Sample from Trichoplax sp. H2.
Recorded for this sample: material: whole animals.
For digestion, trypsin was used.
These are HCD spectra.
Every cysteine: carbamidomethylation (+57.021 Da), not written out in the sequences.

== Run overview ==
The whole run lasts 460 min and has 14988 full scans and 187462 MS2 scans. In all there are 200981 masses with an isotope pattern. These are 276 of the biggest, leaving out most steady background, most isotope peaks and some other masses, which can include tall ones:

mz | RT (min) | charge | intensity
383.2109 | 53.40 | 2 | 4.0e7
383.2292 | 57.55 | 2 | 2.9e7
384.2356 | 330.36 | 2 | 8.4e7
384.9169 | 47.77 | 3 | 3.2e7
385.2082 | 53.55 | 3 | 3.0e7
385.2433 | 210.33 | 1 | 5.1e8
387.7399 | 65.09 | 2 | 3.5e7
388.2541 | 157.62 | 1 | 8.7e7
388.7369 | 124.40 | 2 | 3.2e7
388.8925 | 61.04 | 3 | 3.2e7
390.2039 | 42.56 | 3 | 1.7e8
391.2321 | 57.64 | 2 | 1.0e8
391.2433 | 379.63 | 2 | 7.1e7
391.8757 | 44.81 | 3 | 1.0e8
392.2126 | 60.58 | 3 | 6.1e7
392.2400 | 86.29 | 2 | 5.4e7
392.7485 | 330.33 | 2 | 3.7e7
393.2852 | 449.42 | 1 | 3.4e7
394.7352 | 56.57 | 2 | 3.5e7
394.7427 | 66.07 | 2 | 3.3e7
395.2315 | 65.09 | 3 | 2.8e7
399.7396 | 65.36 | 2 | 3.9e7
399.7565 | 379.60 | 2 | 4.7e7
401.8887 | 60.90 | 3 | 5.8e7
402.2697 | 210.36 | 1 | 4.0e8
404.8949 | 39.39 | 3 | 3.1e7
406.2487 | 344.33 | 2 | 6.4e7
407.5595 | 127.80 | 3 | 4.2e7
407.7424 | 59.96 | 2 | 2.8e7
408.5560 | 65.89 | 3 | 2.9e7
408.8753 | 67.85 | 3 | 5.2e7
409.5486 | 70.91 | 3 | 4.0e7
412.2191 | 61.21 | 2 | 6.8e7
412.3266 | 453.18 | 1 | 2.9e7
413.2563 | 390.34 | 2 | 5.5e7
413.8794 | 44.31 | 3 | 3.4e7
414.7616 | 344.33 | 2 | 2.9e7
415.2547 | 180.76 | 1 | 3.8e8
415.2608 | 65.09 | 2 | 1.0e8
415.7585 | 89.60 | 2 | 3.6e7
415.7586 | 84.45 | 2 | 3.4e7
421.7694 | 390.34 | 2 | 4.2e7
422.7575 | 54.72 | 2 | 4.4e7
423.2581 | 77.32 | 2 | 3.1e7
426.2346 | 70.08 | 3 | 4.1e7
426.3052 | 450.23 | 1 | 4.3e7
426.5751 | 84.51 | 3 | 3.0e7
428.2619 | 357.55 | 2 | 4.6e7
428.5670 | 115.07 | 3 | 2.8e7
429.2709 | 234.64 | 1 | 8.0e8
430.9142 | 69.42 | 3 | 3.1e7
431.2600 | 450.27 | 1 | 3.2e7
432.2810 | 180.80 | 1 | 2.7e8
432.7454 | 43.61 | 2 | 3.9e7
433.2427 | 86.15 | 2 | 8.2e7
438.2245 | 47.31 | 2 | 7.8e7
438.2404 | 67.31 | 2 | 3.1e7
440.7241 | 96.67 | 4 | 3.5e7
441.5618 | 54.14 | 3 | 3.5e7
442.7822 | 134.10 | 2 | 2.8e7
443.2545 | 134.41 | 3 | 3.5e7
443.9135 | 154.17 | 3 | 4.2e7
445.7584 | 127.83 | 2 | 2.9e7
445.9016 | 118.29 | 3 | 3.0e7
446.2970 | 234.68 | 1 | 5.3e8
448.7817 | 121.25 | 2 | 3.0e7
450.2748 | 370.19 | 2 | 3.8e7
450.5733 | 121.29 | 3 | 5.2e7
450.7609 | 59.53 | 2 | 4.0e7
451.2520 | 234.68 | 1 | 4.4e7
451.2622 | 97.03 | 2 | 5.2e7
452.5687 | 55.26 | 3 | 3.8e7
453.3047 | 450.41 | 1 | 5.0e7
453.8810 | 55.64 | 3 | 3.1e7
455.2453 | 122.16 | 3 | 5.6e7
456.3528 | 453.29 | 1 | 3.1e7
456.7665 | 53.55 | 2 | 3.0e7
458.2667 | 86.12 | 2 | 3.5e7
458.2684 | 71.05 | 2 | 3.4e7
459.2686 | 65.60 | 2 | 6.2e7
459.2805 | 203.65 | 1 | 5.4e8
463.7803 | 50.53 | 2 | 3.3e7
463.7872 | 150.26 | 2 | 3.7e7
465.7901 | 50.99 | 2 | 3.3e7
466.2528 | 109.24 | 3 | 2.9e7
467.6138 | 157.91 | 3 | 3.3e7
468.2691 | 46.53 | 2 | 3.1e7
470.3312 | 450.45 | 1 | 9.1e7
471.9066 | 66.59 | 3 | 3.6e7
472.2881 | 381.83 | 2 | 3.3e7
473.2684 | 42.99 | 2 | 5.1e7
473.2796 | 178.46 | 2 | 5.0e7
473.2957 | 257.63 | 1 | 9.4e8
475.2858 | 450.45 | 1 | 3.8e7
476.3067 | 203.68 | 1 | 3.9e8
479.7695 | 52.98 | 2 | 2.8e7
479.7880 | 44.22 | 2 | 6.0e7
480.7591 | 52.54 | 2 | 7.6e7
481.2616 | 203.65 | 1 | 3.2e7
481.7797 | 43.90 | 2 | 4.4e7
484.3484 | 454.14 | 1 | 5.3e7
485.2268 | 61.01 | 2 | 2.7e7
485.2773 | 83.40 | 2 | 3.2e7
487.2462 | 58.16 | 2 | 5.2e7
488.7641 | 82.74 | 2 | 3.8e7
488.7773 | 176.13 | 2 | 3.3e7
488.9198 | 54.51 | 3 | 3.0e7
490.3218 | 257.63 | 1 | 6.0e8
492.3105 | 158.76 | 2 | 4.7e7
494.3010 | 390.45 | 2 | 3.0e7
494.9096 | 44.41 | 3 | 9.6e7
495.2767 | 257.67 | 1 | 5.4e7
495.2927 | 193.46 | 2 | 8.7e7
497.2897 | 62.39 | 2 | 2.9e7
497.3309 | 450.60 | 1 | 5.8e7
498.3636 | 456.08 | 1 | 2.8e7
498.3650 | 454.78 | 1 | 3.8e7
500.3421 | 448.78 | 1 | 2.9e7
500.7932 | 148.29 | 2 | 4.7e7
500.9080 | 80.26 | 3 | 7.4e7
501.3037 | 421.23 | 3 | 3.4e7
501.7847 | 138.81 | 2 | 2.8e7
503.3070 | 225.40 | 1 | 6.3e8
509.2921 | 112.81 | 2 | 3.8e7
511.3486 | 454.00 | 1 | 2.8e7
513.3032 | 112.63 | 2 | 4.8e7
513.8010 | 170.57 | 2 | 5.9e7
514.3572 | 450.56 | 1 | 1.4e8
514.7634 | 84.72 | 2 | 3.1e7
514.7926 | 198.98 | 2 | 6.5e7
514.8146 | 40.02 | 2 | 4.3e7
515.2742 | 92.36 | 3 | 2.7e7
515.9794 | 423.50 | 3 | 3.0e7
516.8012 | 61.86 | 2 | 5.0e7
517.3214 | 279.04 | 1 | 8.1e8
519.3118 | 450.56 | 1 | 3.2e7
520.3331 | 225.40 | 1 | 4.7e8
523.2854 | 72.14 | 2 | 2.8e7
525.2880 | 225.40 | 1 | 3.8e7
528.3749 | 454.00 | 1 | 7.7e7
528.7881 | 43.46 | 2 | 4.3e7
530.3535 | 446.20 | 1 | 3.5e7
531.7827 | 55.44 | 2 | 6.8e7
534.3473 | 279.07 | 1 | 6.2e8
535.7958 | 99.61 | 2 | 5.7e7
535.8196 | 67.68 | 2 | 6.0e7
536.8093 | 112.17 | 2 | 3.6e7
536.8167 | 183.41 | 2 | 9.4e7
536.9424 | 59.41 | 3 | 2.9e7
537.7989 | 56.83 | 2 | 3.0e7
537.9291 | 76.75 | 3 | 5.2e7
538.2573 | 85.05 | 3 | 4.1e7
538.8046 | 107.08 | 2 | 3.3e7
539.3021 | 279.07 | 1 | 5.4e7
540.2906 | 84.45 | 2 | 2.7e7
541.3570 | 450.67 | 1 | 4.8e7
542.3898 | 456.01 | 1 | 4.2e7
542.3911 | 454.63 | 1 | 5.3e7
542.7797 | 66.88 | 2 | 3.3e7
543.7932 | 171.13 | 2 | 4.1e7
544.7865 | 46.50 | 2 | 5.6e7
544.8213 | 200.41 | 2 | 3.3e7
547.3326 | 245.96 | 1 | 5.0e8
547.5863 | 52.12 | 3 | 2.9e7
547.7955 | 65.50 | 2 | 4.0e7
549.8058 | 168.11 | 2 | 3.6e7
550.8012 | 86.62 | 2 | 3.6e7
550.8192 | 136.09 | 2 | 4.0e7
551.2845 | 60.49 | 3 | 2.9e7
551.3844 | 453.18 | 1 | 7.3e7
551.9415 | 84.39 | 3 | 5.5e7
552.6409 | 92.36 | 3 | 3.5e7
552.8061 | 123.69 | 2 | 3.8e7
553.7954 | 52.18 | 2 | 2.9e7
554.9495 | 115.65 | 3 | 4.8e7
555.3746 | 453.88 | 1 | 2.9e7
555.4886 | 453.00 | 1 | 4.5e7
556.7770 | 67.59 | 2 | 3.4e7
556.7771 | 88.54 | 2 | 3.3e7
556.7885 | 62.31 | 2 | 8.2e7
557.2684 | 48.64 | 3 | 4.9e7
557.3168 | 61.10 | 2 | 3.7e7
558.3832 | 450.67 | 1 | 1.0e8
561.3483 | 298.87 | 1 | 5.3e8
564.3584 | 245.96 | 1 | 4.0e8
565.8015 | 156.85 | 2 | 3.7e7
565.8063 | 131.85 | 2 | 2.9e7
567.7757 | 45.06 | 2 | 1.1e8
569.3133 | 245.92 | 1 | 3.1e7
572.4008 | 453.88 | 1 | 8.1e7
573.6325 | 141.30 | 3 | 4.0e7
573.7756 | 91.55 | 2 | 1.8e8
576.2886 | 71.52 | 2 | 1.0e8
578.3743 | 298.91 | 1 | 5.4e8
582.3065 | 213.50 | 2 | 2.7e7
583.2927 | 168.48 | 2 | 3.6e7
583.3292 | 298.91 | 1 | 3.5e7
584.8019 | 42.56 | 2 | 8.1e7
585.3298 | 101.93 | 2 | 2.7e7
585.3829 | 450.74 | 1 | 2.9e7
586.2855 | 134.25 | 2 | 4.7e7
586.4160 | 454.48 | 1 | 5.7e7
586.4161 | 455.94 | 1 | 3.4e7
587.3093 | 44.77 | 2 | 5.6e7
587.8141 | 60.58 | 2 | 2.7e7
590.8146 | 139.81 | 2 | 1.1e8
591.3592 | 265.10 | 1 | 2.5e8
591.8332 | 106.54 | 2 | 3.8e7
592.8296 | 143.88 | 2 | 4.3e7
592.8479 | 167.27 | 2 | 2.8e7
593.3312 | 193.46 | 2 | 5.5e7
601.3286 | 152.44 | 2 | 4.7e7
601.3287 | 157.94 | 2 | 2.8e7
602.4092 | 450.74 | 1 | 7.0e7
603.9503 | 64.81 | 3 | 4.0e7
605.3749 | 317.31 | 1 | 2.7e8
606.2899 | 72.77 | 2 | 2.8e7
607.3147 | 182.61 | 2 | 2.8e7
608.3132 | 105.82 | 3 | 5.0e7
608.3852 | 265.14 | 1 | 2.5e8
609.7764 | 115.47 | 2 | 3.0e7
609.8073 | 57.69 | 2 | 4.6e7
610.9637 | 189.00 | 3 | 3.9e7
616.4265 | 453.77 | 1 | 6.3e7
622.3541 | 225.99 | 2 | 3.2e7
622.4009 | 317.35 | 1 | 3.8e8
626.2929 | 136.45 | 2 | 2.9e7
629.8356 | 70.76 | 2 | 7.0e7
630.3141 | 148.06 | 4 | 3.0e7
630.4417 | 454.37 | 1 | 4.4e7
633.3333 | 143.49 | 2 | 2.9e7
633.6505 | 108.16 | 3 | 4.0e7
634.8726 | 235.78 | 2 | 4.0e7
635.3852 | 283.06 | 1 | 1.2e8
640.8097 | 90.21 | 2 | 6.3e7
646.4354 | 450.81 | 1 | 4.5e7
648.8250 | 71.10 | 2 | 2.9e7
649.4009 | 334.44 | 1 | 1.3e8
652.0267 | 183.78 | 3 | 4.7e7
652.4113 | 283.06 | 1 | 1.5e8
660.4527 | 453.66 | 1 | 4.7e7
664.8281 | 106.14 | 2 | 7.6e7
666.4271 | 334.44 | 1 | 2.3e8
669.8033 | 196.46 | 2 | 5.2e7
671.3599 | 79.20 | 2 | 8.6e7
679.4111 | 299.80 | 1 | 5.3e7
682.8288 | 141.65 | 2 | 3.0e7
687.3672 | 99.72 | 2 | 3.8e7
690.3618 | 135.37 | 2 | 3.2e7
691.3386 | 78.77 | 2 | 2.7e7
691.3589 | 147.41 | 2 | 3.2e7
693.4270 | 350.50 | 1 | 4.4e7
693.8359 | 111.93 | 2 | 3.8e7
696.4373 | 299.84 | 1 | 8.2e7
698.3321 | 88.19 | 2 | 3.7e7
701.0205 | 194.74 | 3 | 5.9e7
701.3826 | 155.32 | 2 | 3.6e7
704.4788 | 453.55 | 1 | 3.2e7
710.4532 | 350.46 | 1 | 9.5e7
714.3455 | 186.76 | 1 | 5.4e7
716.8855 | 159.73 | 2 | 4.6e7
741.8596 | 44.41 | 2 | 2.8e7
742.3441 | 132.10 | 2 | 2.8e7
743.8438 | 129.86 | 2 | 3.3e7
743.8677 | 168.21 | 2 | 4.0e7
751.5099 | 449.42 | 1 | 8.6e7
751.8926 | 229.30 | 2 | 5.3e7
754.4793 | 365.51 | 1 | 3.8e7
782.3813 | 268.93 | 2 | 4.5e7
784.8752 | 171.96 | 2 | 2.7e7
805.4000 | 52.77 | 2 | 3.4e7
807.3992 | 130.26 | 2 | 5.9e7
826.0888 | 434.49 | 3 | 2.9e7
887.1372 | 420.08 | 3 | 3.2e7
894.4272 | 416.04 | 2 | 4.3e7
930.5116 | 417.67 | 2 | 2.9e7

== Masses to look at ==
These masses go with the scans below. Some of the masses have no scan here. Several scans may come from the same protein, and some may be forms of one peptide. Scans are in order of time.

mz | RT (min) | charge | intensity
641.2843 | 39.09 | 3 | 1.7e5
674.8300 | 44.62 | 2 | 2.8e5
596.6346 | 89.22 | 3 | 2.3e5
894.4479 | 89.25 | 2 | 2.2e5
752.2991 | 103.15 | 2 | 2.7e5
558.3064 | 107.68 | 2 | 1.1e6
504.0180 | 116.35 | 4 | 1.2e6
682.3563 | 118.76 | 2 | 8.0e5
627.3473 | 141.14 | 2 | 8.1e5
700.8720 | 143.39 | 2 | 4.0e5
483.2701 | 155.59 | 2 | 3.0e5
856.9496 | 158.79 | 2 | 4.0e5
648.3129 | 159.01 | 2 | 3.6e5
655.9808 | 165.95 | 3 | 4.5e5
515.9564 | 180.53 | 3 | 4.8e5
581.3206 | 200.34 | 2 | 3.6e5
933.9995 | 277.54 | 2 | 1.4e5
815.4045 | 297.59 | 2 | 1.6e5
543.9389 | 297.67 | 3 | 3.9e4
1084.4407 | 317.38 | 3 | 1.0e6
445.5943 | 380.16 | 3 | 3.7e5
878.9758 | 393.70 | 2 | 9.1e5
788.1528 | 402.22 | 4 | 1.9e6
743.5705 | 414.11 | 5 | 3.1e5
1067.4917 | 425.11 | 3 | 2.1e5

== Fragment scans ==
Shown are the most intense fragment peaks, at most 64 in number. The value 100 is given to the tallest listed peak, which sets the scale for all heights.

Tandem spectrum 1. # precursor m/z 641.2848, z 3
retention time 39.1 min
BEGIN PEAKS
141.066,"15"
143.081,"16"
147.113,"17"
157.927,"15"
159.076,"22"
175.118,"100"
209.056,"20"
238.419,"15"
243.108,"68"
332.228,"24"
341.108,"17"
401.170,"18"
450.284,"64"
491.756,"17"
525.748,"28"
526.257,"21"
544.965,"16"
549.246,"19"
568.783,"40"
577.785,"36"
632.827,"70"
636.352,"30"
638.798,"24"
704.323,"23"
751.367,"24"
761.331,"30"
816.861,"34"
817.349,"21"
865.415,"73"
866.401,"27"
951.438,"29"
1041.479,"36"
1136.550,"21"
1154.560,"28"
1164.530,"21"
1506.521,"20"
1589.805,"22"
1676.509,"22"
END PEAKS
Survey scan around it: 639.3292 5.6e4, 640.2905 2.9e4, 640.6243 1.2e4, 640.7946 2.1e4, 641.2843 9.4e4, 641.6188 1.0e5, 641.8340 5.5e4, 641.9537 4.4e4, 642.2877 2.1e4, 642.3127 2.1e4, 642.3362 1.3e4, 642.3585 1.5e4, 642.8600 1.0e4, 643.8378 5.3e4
Match: unknown

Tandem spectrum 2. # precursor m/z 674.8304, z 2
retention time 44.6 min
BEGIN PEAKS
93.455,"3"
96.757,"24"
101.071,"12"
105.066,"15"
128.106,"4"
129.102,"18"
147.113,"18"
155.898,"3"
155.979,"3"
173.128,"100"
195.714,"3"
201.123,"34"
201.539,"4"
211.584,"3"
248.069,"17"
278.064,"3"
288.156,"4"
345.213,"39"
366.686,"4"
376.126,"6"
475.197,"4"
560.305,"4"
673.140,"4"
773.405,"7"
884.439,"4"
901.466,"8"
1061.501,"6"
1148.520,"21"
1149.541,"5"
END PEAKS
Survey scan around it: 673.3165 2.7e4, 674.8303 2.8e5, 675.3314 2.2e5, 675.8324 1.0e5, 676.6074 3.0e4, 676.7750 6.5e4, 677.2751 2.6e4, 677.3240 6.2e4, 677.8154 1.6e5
Match: TVSCQVNSQPTK (99%)
What each peak is: {"a2": 173.128, "y3": 345.213, "b2": 201.123, "y10": 1148.520, "y1-H2O": 129.102, "y1": 147.113, "int(SC)": 248.069, "imm. Q": 101.071, "y8": 901.466, "y7": 773.405, "int(SCQ)": 376.126, "y9": 1061.501, "y8-NH3": 884.439, "int(VSCQ)": 475.197, "y5": 560.305, "b3": 288.156}

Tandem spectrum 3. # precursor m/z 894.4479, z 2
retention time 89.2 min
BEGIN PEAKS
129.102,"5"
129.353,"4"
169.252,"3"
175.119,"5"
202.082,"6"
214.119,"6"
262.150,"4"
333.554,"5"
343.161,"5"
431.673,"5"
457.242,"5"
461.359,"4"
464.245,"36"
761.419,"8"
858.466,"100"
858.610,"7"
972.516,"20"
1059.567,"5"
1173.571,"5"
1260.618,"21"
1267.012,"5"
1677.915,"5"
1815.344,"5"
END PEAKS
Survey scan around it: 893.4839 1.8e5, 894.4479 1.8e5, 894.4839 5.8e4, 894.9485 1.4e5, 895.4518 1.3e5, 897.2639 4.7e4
Match: GVVNSASNSNPPTVTTSR (99%)
What each peak is: {"y8": 858.466, "y4": 464.245, "y12": 1260.618, "y9": 972.516, "y7": 761.419, "int(VN)": 214.119, "int(NS)": 202.082, "y1": 175.119, "b5": 457.242, "a2": 129.102, "y11": 1173.571, "y2": 262.150}

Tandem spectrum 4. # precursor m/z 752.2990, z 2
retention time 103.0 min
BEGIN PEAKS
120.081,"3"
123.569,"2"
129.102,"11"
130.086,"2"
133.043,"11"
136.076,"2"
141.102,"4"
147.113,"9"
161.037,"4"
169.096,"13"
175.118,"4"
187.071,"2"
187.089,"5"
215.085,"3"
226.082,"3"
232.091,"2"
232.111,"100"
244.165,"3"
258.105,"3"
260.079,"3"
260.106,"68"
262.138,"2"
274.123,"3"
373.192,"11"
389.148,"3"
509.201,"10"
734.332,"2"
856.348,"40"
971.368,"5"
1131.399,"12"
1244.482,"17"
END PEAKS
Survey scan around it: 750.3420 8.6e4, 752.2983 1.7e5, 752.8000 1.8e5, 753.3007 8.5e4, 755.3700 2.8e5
Match: CVICDPSYCSDK (99%)
What each peak is: {"a2": 232.111, "b2": 260.106, "y7": 856.348, "y10": 1244.482, "y9": 1131.399, "y1-H2O": 129.102, "b3": 373.192, "a1": 133.043, "y4": 509.201, "y1": 147.113, "y8": 971.368, "int(ICD)": 389.148, "int(IC)": 274.123, "y2": 262.138, "imm. Y": 136.076, "y1-NH3": 130.086}

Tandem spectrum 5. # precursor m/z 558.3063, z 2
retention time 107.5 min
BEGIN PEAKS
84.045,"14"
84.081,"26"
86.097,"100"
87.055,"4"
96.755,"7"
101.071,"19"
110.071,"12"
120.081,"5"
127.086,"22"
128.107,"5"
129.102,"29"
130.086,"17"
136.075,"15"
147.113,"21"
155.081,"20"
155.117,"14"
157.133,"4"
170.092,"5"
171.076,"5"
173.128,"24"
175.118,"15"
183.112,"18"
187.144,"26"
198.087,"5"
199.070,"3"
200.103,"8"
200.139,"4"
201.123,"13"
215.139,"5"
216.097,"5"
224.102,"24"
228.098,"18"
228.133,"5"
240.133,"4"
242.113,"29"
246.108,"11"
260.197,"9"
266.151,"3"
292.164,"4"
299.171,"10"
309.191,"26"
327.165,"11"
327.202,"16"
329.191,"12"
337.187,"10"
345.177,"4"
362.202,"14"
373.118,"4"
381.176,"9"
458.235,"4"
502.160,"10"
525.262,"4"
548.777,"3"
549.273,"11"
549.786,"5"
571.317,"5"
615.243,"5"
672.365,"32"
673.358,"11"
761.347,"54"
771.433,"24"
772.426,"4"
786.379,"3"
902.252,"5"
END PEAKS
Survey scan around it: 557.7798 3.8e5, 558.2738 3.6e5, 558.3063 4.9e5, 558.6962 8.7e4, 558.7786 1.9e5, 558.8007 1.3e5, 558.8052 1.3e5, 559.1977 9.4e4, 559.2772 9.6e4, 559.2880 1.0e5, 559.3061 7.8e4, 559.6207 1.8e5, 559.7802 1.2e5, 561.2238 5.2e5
Match: SGTVVTIEGPR (99%)
What each peak is: {"imm. L/I": 86.097, "y6": 672.365, "y7": 771.433, "b3-H2O": 228.098, "y1": 175.118, "imm. E-H2O": 84.045, "y3": 329.191, "b4-H2O": 327.165, "b3": 246.108, "parent-NH3 2+": 549.786, "y5": 571.317, "b4": 345.177, "y4": 458.235}

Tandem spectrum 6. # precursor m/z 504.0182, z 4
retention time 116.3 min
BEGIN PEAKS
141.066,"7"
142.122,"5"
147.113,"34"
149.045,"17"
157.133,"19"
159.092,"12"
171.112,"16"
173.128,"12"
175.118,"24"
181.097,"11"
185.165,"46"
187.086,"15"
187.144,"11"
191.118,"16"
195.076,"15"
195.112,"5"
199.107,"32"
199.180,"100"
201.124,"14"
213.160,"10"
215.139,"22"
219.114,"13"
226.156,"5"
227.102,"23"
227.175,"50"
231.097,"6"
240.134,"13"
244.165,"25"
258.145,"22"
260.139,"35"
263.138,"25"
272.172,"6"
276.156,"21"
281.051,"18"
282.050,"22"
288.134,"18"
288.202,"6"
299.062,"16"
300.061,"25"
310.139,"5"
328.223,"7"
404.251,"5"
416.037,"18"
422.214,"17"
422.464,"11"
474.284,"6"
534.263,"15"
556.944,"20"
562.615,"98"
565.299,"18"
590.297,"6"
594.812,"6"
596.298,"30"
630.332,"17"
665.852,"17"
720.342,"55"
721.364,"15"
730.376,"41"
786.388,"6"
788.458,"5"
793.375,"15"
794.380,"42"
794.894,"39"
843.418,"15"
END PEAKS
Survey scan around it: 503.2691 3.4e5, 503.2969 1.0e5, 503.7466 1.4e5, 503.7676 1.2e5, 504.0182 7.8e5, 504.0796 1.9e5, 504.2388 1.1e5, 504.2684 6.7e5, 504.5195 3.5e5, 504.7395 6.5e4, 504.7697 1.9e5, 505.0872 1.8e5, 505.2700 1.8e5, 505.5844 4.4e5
Match: LLTPEEAAQREEELKEK (99%)
What each peak is: {"a2": 199.180, "y14 3+": 562.615, "b2": 227.175, "y12 2+": 730.376, "y13 2+": 794.894, "y1": 147.113, "y15 3+": 596.298, "y2-H2O": 258.145, "y2": 276.156, "y14 4+": 422.214, "y11 2+": 665.852, "y10 2+": 630.332, "y12-H2O 2+": 721.364, "y14 2+": 843.418, "y14 4+ iso1": 422.464, "b3": 328.223, "y13-NH3 2+": 786.388, "y9 2+": 594.812, "y3": 404.251}

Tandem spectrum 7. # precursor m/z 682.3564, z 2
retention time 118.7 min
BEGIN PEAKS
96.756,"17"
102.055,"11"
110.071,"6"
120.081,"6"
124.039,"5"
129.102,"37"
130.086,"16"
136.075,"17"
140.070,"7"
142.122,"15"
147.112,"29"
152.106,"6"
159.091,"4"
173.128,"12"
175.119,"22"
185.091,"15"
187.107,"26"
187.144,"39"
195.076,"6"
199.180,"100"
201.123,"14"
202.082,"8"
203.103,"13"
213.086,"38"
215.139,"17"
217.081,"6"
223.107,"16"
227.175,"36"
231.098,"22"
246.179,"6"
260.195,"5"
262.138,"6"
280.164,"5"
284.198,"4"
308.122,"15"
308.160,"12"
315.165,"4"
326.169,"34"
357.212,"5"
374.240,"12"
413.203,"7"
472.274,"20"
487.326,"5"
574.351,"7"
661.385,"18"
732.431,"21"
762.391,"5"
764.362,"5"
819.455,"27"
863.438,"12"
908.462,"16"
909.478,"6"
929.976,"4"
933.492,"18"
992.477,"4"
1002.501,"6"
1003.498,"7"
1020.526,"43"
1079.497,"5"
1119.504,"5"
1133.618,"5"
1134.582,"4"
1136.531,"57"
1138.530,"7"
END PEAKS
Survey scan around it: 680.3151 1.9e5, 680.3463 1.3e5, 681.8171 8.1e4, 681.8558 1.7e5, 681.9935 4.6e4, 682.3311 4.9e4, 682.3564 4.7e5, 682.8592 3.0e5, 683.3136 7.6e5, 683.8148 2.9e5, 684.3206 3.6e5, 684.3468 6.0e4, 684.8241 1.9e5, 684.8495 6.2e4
Match: ETISNSASSLNLK (99%)
What each peak is: {"y10": 1020.526, "b2-H2O": 213.086, "y1-H2O": 129.102, "b3-H2O": 326.169, "y1": 147.112, "y8": 819.455, "b2": 231.098, "y7": 732.431, "y6": 661.385, "y9": 933.492, "y1-NH3": 130.086, "a2": 203.103, "y3": 374.240, "a1": 102.055, "b4-H2O": 413.203, "y5": 574.351, "y10-NH3": 1003.498, "y2": 260.195, "y11": 1133.618, "y4": 487.326, "y3-NH3": 357.212, "int(ISN)": 315.165}

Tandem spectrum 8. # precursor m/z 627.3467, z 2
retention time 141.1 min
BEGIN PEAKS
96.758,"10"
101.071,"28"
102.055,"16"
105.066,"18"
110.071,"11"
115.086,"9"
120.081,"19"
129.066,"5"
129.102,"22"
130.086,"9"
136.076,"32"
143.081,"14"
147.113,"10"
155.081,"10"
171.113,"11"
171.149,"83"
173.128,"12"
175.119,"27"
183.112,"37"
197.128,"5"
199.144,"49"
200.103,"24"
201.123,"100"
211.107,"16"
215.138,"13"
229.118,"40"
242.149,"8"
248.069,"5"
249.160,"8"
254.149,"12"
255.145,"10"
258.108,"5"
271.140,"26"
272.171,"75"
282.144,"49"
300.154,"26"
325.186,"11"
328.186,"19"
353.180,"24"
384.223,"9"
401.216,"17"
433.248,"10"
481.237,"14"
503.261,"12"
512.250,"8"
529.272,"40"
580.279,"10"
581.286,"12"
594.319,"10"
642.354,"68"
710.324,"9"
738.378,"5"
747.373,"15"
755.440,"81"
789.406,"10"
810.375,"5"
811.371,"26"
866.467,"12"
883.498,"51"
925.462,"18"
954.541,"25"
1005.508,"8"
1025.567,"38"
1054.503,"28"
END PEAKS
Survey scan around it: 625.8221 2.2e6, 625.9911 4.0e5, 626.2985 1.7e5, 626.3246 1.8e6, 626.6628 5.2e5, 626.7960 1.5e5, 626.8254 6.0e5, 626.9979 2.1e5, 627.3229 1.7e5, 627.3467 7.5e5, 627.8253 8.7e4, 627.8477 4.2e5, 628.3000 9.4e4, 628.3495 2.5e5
Match: EVAAQLIQEPR (99%)
What each peak is: {"a2": 201.123, "y6": 755.440, "y2": 272.171, "y5": 642.354, "y7": 883.498, "b3-H2O": 282.144, "b2": 229.118, "y4": 529.272, "y9": 1025.567, "imm. Q": 101.071, "y1": 175.119, "b3": 300.154, "int(AAQ)": 271.140, "y8": 954.541, "b4-H2O": 353.180, "int(AQ)": 200.103, "y3": 401.216, "b2-H2O": 211.107, "a1": 102.055, "int(AA)": 143.081, "b5-H2O": 481.237, "y7-NH3": 866.467, "int(VA)": 171.113, "y7-H2O 2+": 433.248, "b6-H2O": 594.319, "y2-NH3": 255.145, "int(AA-CO)": 115.086, "int(AAQL)": 384.223, "y4-NH3": 512.250, "int(QL)": 242.149, "int(QE)": 258.108}

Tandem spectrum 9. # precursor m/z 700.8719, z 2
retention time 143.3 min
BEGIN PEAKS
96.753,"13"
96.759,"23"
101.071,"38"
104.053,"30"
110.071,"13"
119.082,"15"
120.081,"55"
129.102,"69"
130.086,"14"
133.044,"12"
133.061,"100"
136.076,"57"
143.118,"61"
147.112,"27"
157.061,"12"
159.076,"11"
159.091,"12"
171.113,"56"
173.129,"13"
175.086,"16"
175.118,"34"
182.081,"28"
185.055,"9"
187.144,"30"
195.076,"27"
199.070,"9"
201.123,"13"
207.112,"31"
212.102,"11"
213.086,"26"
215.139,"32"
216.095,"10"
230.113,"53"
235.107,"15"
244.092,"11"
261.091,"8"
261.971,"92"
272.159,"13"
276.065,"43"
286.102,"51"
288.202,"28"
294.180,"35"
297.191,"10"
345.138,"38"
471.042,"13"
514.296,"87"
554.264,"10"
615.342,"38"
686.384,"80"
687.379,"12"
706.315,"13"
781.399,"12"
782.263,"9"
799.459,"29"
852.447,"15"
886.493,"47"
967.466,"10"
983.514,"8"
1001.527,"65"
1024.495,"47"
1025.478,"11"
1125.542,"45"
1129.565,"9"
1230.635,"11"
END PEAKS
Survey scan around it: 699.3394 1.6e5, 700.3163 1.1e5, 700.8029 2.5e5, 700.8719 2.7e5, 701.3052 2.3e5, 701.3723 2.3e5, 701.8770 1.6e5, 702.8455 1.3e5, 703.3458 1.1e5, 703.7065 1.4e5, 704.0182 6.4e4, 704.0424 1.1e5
Match: AVTQDSIATPELR (99%)
What each peak is: {"y4": 514.296, "y6": 686.384, "y9": 1001.527, "a2": 143.118, "b2": 171.113, "y8": 886.493, "int(TQD)": 345.138, "imm. Q": 101.071, "y5": 615.342, "y1": 175.118, "y7": 799.459, "y2": 288.202, "b3": 272.159, "y11": 1230.635, "b10-NH3": 967.466, "y10": 1129.565, "y9-H2O": 983.514}

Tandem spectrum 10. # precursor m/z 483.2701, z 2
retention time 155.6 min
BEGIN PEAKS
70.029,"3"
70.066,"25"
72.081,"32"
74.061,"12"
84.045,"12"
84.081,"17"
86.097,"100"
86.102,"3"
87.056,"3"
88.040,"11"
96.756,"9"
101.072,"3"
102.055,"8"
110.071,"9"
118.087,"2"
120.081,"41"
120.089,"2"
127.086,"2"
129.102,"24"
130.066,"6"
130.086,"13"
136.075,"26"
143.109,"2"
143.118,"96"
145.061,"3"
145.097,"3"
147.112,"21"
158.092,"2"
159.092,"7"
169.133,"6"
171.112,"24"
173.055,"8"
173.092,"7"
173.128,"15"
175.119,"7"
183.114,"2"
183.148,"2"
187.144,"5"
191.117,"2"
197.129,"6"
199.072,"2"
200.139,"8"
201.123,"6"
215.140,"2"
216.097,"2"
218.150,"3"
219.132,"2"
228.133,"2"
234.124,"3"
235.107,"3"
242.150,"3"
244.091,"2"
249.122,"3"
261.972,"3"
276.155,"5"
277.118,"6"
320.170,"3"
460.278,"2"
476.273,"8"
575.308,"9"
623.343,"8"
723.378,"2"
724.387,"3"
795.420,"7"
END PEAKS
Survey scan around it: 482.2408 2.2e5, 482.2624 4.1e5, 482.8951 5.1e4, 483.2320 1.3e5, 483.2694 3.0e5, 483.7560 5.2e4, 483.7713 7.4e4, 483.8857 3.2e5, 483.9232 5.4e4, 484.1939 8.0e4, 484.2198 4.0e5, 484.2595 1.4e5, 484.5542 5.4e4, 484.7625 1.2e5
Match: GLATFSLEK (99%)
What each peak is: {"imm. L/I": 86.097, "a2": 143.118, "imm. F": 120.081, "y1-H2O": 129.102, "b2": 171.112, "y1": 147.112, "imm. K-NH3": 84.081, "int(SL-CO)": 173.128, "y1-NH3": 130.086, "imm. E-H2O": 84.045, "imm. T": 74.061, "imm. E": 102.055, "y5": 623.343, "y4": 476.273, "int(AT)": 173.092, "y7": 795.420, "int(SL)": 201.123, "y2": 276.155, "int(FS)": 235.107, "y6": 724.387, "int(AT-CO)": 145.097, "int(TF)": 249.122, "b3": 242.150, "int(SL-H2O)": 183.114}

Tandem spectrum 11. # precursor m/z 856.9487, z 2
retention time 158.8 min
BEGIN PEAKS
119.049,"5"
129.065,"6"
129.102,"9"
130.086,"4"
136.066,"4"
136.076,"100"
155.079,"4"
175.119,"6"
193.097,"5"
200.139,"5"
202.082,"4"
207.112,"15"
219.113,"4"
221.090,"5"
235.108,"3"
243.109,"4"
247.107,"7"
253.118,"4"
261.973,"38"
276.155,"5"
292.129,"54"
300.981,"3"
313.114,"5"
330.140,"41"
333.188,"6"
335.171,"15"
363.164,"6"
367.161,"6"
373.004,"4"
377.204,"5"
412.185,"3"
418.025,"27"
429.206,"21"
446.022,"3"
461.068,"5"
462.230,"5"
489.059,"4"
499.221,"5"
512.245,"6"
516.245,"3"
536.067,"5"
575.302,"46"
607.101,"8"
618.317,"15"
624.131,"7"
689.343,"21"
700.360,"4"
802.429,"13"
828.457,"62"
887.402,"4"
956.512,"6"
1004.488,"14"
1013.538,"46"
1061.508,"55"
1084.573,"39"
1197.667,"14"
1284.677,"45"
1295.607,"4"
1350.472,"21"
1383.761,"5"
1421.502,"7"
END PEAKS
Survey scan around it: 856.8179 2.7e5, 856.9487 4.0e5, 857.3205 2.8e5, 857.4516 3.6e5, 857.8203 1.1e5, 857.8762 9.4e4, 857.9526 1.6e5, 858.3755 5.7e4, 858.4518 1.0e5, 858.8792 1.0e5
Match: SNQVSIAGQPIGVESAR (99%)
What each peak is: {"y8": 828.457, "y10": 1013.538, "y13": 1284.677, "b3": 330.140, "y11": 1084.573, "b4": 429.206, "y6": 618.317, "y12": 1197.667, "y3": 333.188, "y1": 175.119, "y9": 956.512, "y4": 462.230, "y14": 1383.761, "b3-NH3": 313.114, "b5-NH3": 499.221, "b7": 700.360, "b2": 202.082, "b5": 516.245, "b4-NH3": 412.185}

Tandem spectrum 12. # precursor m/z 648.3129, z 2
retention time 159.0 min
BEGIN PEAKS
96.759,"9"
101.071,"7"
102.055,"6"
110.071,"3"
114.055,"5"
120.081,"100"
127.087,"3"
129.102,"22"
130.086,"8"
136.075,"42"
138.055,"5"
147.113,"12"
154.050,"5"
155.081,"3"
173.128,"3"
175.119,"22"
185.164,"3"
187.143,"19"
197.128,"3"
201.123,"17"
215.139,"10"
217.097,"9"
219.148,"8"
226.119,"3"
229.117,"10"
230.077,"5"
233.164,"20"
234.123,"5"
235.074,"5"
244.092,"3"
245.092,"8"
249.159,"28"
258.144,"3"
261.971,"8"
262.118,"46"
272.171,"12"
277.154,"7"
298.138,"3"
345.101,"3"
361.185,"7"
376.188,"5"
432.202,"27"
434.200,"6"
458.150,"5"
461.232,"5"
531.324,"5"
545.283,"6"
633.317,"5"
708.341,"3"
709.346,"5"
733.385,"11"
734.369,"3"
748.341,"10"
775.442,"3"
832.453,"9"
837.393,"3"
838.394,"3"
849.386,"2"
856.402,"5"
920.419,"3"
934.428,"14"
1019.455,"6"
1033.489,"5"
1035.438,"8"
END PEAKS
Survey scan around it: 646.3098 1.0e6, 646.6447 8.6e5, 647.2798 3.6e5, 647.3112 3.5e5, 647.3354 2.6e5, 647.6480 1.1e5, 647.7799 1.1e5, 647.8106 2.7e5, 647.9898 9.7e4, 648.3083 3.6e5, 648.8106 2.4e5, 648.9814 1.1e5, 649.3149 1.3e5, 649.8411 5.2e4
Match: FNVWDTAGQEK as its M+1 isotope (85%)
What each peak is: {"imm. F": 120.081, "b2": 262.118, "y1-H2O": 129.102, "y8": 934.428, "y1": 147.113, "y7": 748.341, "b2-NH3": 245.092, "y1-NH3": 130.086, "imm. Q": 101.071, "b3": 361.185, "b9": 1019.455, "imm. E": 102.055, "y9": 1033.489, "y4": 461.232, "y6": 633.317, "a2": 234.123, "y2-H2O": 258.144}

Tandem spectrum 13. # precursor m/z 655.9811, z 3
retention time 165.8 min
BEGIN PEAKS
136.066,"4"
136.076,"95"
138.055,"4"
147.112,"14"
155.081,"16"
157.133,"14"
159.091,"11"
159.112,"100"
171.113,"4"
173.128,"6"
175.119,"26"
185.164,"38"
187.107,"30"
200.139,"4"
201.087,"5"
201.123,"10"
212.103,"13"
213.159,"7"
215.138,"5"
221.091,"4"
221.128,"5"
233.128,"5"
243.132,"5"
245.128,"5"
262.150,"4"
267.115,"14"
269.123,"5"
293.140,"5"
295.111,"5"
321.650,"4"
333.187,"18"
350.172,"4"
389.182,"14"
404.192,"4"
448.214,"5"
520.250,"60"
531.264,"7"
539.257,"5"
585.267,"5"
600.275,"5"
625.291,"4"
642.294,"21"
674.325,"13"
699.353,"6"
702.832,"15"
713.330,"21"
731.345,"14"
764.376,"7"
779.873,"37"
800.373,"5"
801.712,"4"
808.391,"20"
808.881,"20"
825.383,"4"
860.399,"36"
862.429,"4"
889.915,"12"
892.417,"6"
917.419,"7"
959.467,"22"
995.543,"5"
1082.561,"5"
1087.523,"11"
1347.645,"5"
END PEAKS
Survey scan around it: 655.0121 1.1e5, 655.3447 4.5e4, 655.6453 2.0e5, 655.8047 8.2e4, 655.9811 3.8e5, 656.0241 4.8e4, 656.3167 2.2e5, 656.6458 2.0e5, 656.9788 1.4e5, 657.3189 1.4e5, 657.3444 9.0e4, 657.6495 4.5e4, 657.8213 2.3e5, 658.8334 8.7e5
Match: SVYGPGGPYQVFAGHDASR as its M+1 isotope (99%)
What each peak is: {"a2": 159.112, "imm. Y": 136.076, "y15 2+": 779.873, "y8": 860.399, "b2": 187.107, "y1": 175.119, "y9": 959.467, "y6": 642.294, "y7": 713.330, "y3": 333.187, "int(GP)": 155.081, "y13 2+": 702.832, "y14 2+": 731.345, "b4-H2O": 389.182, "y12 2+": 674.325, "int(GPG)": 212.103, "y17 2+": 889.915, "y10": 1087.523, "y16 3+": 539.257, "y5": 585.267, "y4": 448.214, "b7-H2O": 600.275, "int(GPGG)": 269.123, "y12": 1347.645, "y5 2+": 293.140, "b3": 350.172, "y6 2+": 321.650, "int(YG)": 221.091, "y2": 262.150}

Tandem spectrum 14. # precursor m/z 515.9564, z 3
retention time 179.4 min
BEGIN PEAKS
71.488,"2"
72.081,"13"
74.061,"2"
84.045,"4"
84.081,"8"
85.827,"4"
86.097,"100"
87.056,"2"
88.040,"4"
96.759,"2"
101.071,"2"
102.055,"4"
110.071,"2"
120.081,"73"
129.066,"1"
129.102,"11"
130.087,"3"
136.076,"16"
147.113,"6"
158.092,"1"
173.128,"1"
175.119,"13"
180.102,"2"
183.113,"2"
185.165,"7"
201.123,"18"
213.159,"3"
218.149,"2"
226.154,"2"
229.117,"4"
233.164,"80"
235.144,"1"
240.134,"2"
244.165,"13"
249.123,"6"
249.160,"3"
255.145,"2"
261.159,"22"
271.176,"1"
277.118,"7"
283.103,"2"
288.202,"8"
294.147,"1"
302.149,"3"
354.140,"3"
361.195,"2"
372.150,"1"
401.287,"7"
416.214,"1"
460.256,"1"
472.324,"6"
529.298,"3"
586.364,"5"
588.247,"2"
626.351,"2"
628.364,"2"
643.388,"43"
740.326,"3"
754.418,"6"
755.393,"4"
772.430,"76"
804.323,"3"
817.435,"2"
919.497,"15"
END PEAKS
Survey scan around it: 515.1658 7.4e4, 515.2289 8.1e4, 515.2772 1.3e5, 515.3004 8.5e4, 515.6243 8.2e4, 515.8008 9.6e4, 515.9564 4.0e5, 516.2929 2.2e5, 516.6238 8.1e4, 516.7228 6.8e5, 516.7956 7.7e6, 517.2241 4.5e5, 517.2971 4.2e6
Match: IKEVDGLYVLGDPK (60%)
What each peak is: {"imm. L/I": 86.097, "imm. Y": 136.076, "imm. V": 72.081, "y2": 244.165, "y1-H2O": 129.102, "imm. K-NH3": 84.081, "y1": 147.113, "imm. D": 88.040, "imm. E": 102.055, "imm. E-H2O": 84.045, "y5": 529.298, "y1-NH3": 130.087, "y1 2+": 74.061, "y3 2+": 180.102, "y2-H2O": 226.154, "y6": 628.364, "y4": 416.214}

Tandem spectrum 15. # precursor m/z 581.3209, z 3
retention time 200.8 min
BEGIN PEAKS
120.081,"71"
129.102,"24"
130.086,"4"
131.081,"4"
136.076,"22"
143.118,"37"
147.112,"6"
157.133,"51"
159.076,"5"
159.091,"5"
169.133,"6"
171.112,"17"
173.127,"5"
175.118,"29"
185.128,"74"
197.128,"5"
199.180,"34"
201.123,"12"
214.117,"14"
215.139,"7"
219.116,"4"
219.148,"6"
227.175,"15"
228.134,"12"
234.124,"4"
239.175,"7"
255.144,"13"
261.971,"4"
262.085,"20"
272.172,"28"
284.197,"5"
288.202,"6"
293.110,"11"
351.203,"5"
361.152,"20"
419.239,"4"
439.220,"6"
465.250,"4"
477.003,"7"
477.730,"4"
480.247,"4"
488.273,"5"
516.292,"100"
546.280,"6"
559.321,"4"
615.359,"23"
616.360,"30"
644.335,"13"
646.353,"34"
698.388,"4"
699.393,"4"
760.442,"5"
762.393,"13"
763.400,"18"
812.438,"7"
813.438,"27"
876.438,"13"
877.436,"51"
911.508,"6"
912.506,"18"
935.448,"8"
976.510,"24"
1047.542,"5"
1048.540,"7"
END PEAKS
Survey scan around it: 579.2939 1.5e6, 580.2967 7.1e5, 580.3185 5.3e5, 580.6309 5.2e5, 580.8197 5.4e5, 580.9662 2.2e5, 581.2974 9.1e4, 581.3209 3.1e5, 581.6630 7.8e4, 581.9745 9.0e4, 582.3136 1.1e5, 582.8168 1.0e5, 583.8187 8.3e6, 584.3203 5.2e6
Match: unidentified

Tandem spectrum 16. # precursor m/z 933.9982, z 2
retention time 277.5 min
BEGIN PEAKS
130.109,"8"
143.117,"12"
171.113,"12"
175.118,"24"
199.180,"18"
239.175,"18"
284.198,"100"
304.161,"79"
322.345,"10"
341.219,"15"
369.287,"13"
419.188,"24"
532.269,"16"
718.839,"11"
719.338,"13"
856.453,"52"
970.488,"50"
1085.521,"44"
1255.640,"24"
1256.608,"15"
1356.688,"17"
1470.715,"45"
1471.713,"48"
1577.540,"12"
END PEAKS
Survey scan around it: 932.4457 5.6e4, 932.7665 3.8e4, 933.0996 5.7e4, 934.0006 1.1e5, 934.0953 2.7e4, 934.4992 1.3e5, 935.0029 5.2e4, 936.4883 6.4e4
Match: IGIIGGTGLDNPNILDER (99%)
What each peak is: {"b3": 284.198, "y2": 304.161, "y7": 856.453, "y8": 970.488, "y14 iso1": 1471.713, "y14": 1470.715, "y9": 1085.521, "y1": 175.118, "y11": 1255.640, "y3": 419.188, "y12": 1356.688, "y4": 532.269, "int(NIL)": 341.219, "a2": 143.117, "b2": 171.113}

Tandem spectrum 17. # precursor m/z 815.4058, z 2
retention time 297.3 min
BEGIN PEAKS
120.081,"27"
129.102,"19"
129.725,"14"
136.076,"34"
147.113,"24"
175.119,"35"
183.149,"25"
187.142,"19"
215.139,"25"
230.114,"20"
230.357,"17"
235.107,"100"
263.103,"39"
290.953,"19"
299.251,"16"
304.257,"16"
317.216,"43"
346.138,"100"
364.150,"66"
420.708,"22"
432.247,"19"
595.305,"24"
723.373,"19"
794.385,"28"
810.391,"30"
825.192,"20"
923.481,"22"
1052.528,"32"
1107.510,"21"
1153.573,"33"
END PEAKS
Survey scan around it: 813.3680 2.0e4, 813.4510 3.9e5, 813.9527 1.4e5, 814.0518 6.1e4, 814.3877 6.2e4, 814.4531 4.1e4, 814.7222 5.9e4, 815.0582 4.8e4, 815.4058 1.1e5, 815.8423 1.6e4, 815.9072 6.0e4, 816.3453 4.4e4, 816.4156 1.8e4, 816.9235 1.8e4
Match: DFTLTELSQYDGIK (99%)
What each peak is: {"b3-H2O": 346.138, "a2": 235.107, "b3": 364.150, "y3": 317.216, "b2": 263.103, "imm. Y": 136.076, "y10": 1153.573, "y9": 1052.528, "y7": 810.391, "imm. F": 120.081, "int(TL)": 215.139, "y5": 595.305, "y1": 147.113, "y8": 923.481, "y4": 432.247, "y1-H2O": 129.102, "int(TL-CO)": 187.142, "y6": 723.373}

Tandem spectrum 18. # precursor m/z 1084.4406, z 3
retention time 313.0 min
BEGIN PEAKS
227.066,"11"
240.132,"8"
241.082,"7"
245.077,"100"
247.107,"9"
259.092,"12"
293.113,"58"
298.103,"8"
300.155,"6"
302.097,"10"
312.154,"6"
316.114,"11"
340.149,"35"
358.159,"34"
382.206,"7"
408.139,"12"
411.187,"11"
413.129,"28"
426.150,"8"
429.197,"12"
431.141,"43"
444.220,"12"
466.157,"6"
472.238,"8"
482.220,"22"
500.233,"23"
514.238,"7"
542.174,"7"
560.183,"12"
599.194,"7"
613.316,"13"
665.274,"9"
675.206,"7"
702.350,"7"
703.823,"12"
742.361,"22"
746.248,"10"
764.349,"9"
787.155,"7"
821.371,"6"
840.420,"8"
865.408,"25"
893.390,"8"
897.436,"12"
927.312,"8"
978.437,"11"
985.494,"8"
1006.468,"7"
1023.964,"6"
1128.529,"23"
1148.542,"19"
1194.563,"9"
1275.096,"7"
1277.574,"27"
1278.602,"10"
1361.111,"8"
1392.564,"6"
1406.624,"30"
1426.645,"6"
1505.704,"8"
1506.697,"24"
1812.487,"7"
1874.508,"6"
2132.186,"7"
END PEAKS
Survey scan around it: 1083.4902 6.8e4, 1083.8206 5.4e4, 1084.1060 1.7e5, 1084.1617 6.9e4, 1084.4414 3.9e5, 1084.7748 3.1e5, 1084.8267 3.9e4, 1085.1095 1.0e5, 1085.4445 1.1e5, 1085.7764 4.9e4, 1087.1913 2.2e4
Match: no peptide assigned

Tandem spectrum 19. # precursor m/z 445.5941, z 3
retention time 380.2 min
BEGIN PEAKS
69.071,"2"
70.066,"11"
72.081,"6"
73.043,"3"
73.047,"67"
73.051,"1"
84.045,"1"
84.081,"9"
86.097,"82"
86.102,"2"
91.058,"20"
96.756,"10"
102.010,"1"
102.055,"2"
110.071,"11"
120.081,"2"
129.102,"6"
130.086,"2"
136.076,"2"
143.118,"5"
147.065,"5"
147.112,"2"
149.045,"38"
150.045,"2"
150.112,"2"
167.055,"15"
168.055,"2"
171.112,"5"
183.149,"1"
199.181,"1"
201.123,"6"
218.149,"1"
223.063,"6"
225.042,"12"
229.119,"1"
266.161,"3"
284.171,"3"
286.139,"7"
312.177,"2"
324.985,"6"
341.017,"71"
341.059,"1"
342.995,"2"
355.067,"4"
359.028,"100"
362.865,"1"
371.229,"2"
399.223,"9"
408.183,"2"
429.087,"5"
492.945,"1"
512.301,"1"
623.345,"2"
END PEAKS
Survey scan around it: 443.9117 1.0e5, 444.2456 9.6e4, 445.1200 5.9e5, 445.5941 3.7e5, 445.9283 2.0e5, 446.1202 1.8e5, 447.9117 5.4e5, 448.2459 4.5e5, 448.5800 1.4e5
Match: IGLDLLSPIEHK (99%)
What each peak is: {"imm. L/I": 86.097, "imm. P": 70.066, "imm. H": 110.071, "imm. K-NH3": 84.081, "b4": 399.223, "int(GLD)": 286.139, "y1-H2O": 129.102, "a2": 143.118, "b2": 171.112, "y2": 284.171, "y2-H2O": 266.161, "y1": 147.112, "imm. E": 102.055, "y5": 623.345, "a4": 371.229, "y5 2+": 312.177, "y1-NH3": 130.086, "b5": 512.301, "imm. E-H2O": 84.045}

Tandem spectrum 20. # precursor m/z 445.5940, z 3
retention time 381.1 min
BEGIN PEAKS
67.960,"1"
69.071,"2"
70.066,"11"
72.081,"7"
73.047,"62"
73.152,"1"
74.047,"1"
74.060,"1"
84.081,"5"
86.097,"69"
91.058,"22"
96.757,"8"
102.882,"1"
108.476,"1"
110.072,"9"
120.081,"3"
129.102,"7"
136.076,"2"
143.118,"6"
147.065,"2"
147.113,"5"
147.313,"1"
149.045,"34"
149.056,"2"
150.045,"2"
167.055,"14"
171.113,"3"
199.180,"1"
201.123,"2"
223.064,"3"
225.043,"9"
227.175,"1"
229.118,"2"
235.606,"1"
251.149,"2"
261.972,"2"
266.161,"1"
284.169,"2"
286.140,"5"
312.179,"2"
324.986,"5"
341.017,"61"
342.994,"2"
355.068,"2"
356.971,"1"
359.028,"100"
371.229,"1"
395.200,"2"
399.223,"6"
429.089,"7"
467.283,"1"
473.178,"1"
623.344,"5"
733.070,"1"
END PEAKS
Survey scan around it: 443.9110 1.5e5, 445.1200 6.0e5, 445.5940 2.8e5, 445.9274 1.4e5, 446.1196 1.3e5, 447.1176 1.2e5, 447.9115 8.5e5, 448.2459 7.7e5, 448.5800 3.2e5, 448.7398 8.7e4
Same precursor as scan 19. Recurring here: scan 19's b2, b4, y1, y2, y5 and y5 2+.
Match: IGLDLLSPIEHK (90%)
What each peak is: {"imm. L/I": 86.097, "imm. P": 70.066, "imm. H": 110.072, "y1-H2O": 129.102, "b4": 399.223, "a2": 143.118, "int(GLD)": 286.140, "y1": 147.113, "y5": 623.344, "imm. K-NH3": 84.081, "b2": 171.113, "y5 2+": 312.179, "y2": 284.169, "y3-H2O": 395.200, "y2-H2O": 266.161, "y1 2+": 74.060, "a4": 371.229}

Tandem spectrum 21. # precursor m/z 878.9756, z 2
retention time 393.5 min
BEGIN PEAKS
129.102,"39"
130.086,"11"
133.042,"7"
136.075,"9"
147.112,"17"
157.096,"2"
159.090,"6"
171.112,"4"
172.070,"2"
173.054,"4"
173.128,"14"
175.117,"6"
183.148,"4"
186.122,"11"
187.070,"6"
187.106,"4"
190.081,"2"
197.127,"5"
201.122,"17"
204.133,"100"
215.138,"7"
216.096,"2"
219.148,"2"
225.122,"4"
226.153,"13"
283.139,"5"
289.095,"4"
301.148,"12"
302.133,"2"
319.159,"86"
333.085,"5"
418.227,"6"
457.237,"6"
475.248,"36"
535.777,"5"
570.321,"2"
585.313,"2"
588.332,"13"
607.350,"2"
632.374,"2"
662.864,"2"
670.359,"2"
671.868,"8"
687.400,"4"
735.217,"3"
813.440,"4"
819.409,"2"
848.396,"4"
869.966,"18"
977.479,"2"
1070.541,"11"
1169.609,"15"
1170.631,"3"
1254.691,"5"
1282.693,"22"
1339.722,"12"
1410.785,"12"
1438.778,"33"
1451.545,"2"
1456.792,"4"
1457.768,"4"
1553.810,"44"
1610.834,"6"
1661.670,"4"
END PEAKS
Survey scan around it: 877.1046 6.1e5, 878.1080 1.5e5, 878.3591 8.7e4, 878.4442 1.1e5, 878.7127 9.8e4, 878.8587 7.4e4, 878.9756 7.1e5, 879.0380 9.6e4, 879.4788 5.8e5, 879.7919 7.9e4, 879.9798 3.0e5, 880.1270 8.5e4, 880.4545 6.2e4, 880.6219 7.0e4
Match: unidentified

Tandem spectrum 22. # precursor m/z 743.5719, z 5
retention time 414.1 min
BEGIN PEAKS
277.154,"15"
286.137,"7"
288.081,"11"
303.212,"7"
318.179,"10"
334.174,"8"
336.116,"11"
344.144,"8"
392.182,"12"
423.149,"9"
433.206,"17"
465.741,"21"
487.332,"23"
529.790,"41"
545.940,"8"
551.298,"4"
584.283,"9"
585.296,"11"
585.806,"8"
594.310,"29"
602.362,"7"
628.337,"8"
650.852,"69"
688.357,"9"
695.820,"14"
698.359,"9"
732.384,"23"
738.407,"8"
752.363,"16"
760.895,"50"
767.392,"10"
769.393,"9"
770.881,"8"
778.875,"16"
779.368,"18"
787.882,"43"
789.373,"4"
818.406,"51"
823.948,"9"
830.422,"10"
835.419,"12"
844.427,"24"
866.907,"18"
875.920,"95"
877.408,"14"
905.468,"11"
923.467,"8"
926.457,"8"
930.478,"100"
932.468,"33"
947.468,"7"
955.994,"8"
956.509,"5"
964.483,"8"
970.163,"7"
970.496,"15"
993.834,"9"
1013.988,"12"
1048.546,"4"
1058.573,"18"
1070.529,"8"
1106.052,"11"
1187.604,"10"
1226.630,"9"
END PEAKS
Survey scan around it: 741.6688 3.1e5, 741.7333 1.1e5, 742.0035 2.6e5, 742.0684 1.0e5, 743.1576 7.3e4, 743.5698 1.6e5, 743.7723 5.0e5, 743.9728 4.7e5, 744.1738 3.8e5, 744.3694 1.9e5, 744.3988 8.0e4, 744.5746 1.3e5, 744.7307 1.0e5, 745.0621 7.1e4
Match: FGLDSNTAAFTGHAIALYLDDGYLEKPCADAIKR (99%)
What each peak is: {"y8": 930.478, "y15 2+": 875.920, "y11 2+": 650.852, "y14 2+": 818.406, "y13 2+": 760.895, "b16 2+": 787.882, "y9 2+": 529.790, "y16 2+": 932.468, "y10 2+": 594.310, "b17 2+": 844.427, "y4": 487.332, "y12 2+": 732.384, "y8 2+": 465.741, "y9": 1058.573, "b16-NH3 2+": 779.368, "y15-H2O 2+": 866.907, "b4": 433.206, "b15 2+": 752.363, "b16-H2O 2+": 778.875, "y26 3+ iso1": 970.496, "int(LY)": 277.154, "b14 2+": 695.820, "b9": 877.408, "int(YLD)": 392.182, "b17-H2O 2+": 835.419, "y17 2+": 1013.988, "int(DDG)": 288.081, "int(DGY)": 336.116, "y19 2+": 1106.052, "b3": 318.179, "y10": 1187.604, "y15 3+": 584.283, "y27 3+": 993.834, "y14 3+": 545.940, "int(LDD)": 344.144, "y16-H2O 2+": 923.467, "int(GYL)": 334.174, "y18 2+": 1070.529, "y2": 303.212, "y5": 602.362, "int(GLD)": 286.137, "y26 3+": 970.163}

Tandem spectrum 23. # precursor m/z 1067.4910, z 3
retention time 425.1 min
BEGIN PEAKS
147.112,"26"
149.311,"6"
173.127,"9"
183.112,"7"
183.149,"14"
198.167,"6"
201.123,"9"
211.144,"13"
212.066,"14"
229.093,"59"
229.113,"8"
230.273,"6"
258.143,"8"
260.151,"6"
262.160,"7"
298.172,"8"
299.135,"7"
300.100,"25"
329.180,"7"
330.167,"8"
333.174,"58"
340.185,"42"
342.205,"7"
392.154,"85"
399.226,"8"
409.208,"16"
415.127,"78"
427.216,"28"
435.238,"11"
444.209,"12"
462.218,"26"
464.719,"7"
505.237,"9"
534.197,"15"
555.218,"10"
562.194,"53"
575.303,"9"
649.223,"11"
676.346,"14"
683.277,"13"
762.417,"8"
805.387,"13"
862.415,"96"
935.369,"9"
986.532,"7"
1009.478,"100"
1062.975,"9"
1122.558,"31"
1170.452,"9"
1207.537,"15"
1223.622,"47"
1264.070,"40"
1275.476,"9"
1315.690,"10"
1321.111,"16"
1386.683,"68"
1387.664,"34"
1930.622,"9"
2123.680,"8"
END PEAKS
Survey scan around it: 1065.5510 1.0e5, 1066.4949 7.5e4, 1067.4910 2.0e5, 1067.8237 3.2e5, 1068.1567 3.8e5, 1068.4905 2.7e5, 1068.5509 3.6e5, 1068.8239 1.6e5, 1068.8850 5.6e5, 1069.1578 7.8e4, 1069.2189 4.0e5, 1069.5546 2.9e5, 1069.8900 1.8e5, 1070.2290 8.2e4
Match: NNYYGAESASMSPLESLYTLFGETLEGEK (99%)
What each peak is: {"y9": 1009.478, "y8": 862.415, "b3": 392.154, "y12": 1386.683, "b2": 229.093, "y3": 333.174, "y11": 1223.622, "int(PLE)": 340.185, "y10": 1122.558, "int(SPLE)": 427.216, "y1": 147.112, "y4": 462.218, "b2-NH3": 212.066, "y6": 676.346, "int(PL-CO)": 183.149, "y7": 805.387, "b6": 683.277, "int(PL)": 211.144, "y4-H2O": 444.209, "b4": 555.218, "int(SL)": 201.123, "int(SL-CO)": 173.127, "b11-H2O": 1170.452, "b12": 1275.476, "y9 2+": 505.237, "y5": 575.303, "y6-NH3 2+": 330.167, "y2-H2O": 258.143, "int(SPL)": 298.172, "int(SL-H2O)": 183.112}

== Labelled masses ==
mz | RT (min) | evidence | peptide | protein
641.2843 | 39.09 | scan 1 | unassigned | -
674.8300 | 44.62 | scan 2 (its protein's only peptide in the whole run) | TVSCQVNSQPTK | Transcription elongation factor Eaf N-terminal domain-containing protein (B3RQL1) (rests on one peptide)
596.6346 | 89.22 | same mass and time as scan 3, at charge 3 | GVVNSASNSNPPTVTTSR | PDZ domain-containing protein (B3RUX2)
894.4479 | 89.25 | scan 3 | GVVNSASNSNPPTVTTSR | PDZ domain-containing protein (B3RUX2)
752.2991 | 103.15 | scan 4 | CVICDPSYCSDK | Rab GDP dissociation inhibitor (B3RUT2)
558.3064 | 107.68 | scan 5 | SGTVVTIEGPR | S-methyl-5'-thioadenosine phosphorylase (B3S3S2)
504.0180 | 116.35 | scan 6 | LLTPEEAAQREEELKEK | Cytochrome b5 heme-binding domain-containing protein (B3RWP7)
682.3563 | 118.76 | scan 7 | ETISNSASSLNLK | S-methyl-5'-thioadenosine phosphorylase (B3S3S2)
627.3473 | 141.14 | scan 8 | EVAAQLIQEPR | sphinganine-1-phosphate aldolase (B3S4N5)
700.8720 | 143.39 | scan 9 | AVTQDSIATPELR | PDZ domain-containing protein (B3RUX2)
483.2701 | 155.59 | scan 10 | GLATFSLEK | Cytochrome b5 heme-binding domain-containing protein (B3RWP7)
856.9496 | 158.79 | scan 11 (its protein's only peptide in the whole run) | SNQVSIAGQPIGVESAR | SAM domain-containing protein (B3S4Q7) (rests on one peptide)
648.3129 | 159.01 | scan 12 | FNVWDTAGQEK as its M+1 isotope | GTP-binding nuclear protein (B3S4L7)
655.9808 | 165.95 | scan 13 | SVYGPGGPYQVFAGHDASR as its M+1 isotope | Cytochrome b5 heme-binding domain-containing protein (B3RWP7)
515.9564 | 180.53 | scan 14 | IKEVDGLYVLGDPK (uncertain) | sphinganine-1-phosphate aldolase (B3S4N5), if the peptide is right
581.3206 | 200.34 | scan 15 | unassigned | -
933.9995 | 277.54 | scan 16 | IGIIGGTGLDNPNILDER | S-methyl-5'-thioadenosine phosphorylase (B3S3S2)
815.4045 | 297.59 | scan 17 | DFTLTELSQYDGIK | Cytochrome b5 heme-binding domain-containing protein (B3RWP7)
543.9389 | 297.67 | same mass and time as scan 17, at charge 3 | DFTLTELSQYDGIK | Cytochrome b5 heme-binding domain-containing protein (B3RWP7)
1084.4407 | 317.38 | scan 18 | unassigned | -
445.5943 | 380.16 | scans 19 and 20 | IGLDLLSPIEHK | Rab GDP dissociation inhibitor (B3RUT2)
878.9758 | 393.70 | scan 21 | unassigned | -
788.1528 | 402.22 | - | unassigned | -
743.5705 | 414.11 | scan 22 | FGLDSNTAAFTGHAIALYLDDGYLEKPCADAIKR | Rab GDP dissociation inhibitor (B3RUT2)
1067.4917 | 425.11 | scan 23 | NNYYGAESASMSPLESLYTLFGETLEGEK | Rab GDP dissociation inhibitor (B3RUT2)

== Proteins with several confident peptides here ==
- Scans 3 and 9: 2 peptides of PDZ domain-containing protein (TRIADDRAFT_55445, B3RUX2, Trichoplax adhaerens). These scans cover residues 297-314 and 813-825 of its 941 residues.
- Scans 4, 19, 20, 22 and 23: 4 peptides of Rab GDP dissociation inhibitor (TRIADDRAFT_23368, B3RUT2, Trichoplax adhaerens). These scans cover residues 36-64, 175-208, 279-290 and 368-379 of its 444 residues.
- Scans 5, 7 and 16: 3 peptides of S-methyl-5'-thioadenosine phosphorylase (TRIADDRAFT_58826, B3S3S2, Trichoplax adhaerens). These scans cover residues 5-22, 143-155 and 159-169 of its 275 residues.
- Scans 6, 10, 13 and 17: 4 peptides of Cytochrome b5 heme-binding domain-containing protein (TRIADDRAFT_56832, B3RWP7, Trichoplax adhaerens). These scans cover residues 54-67, 87-114 and 152-168 of its 183 residues.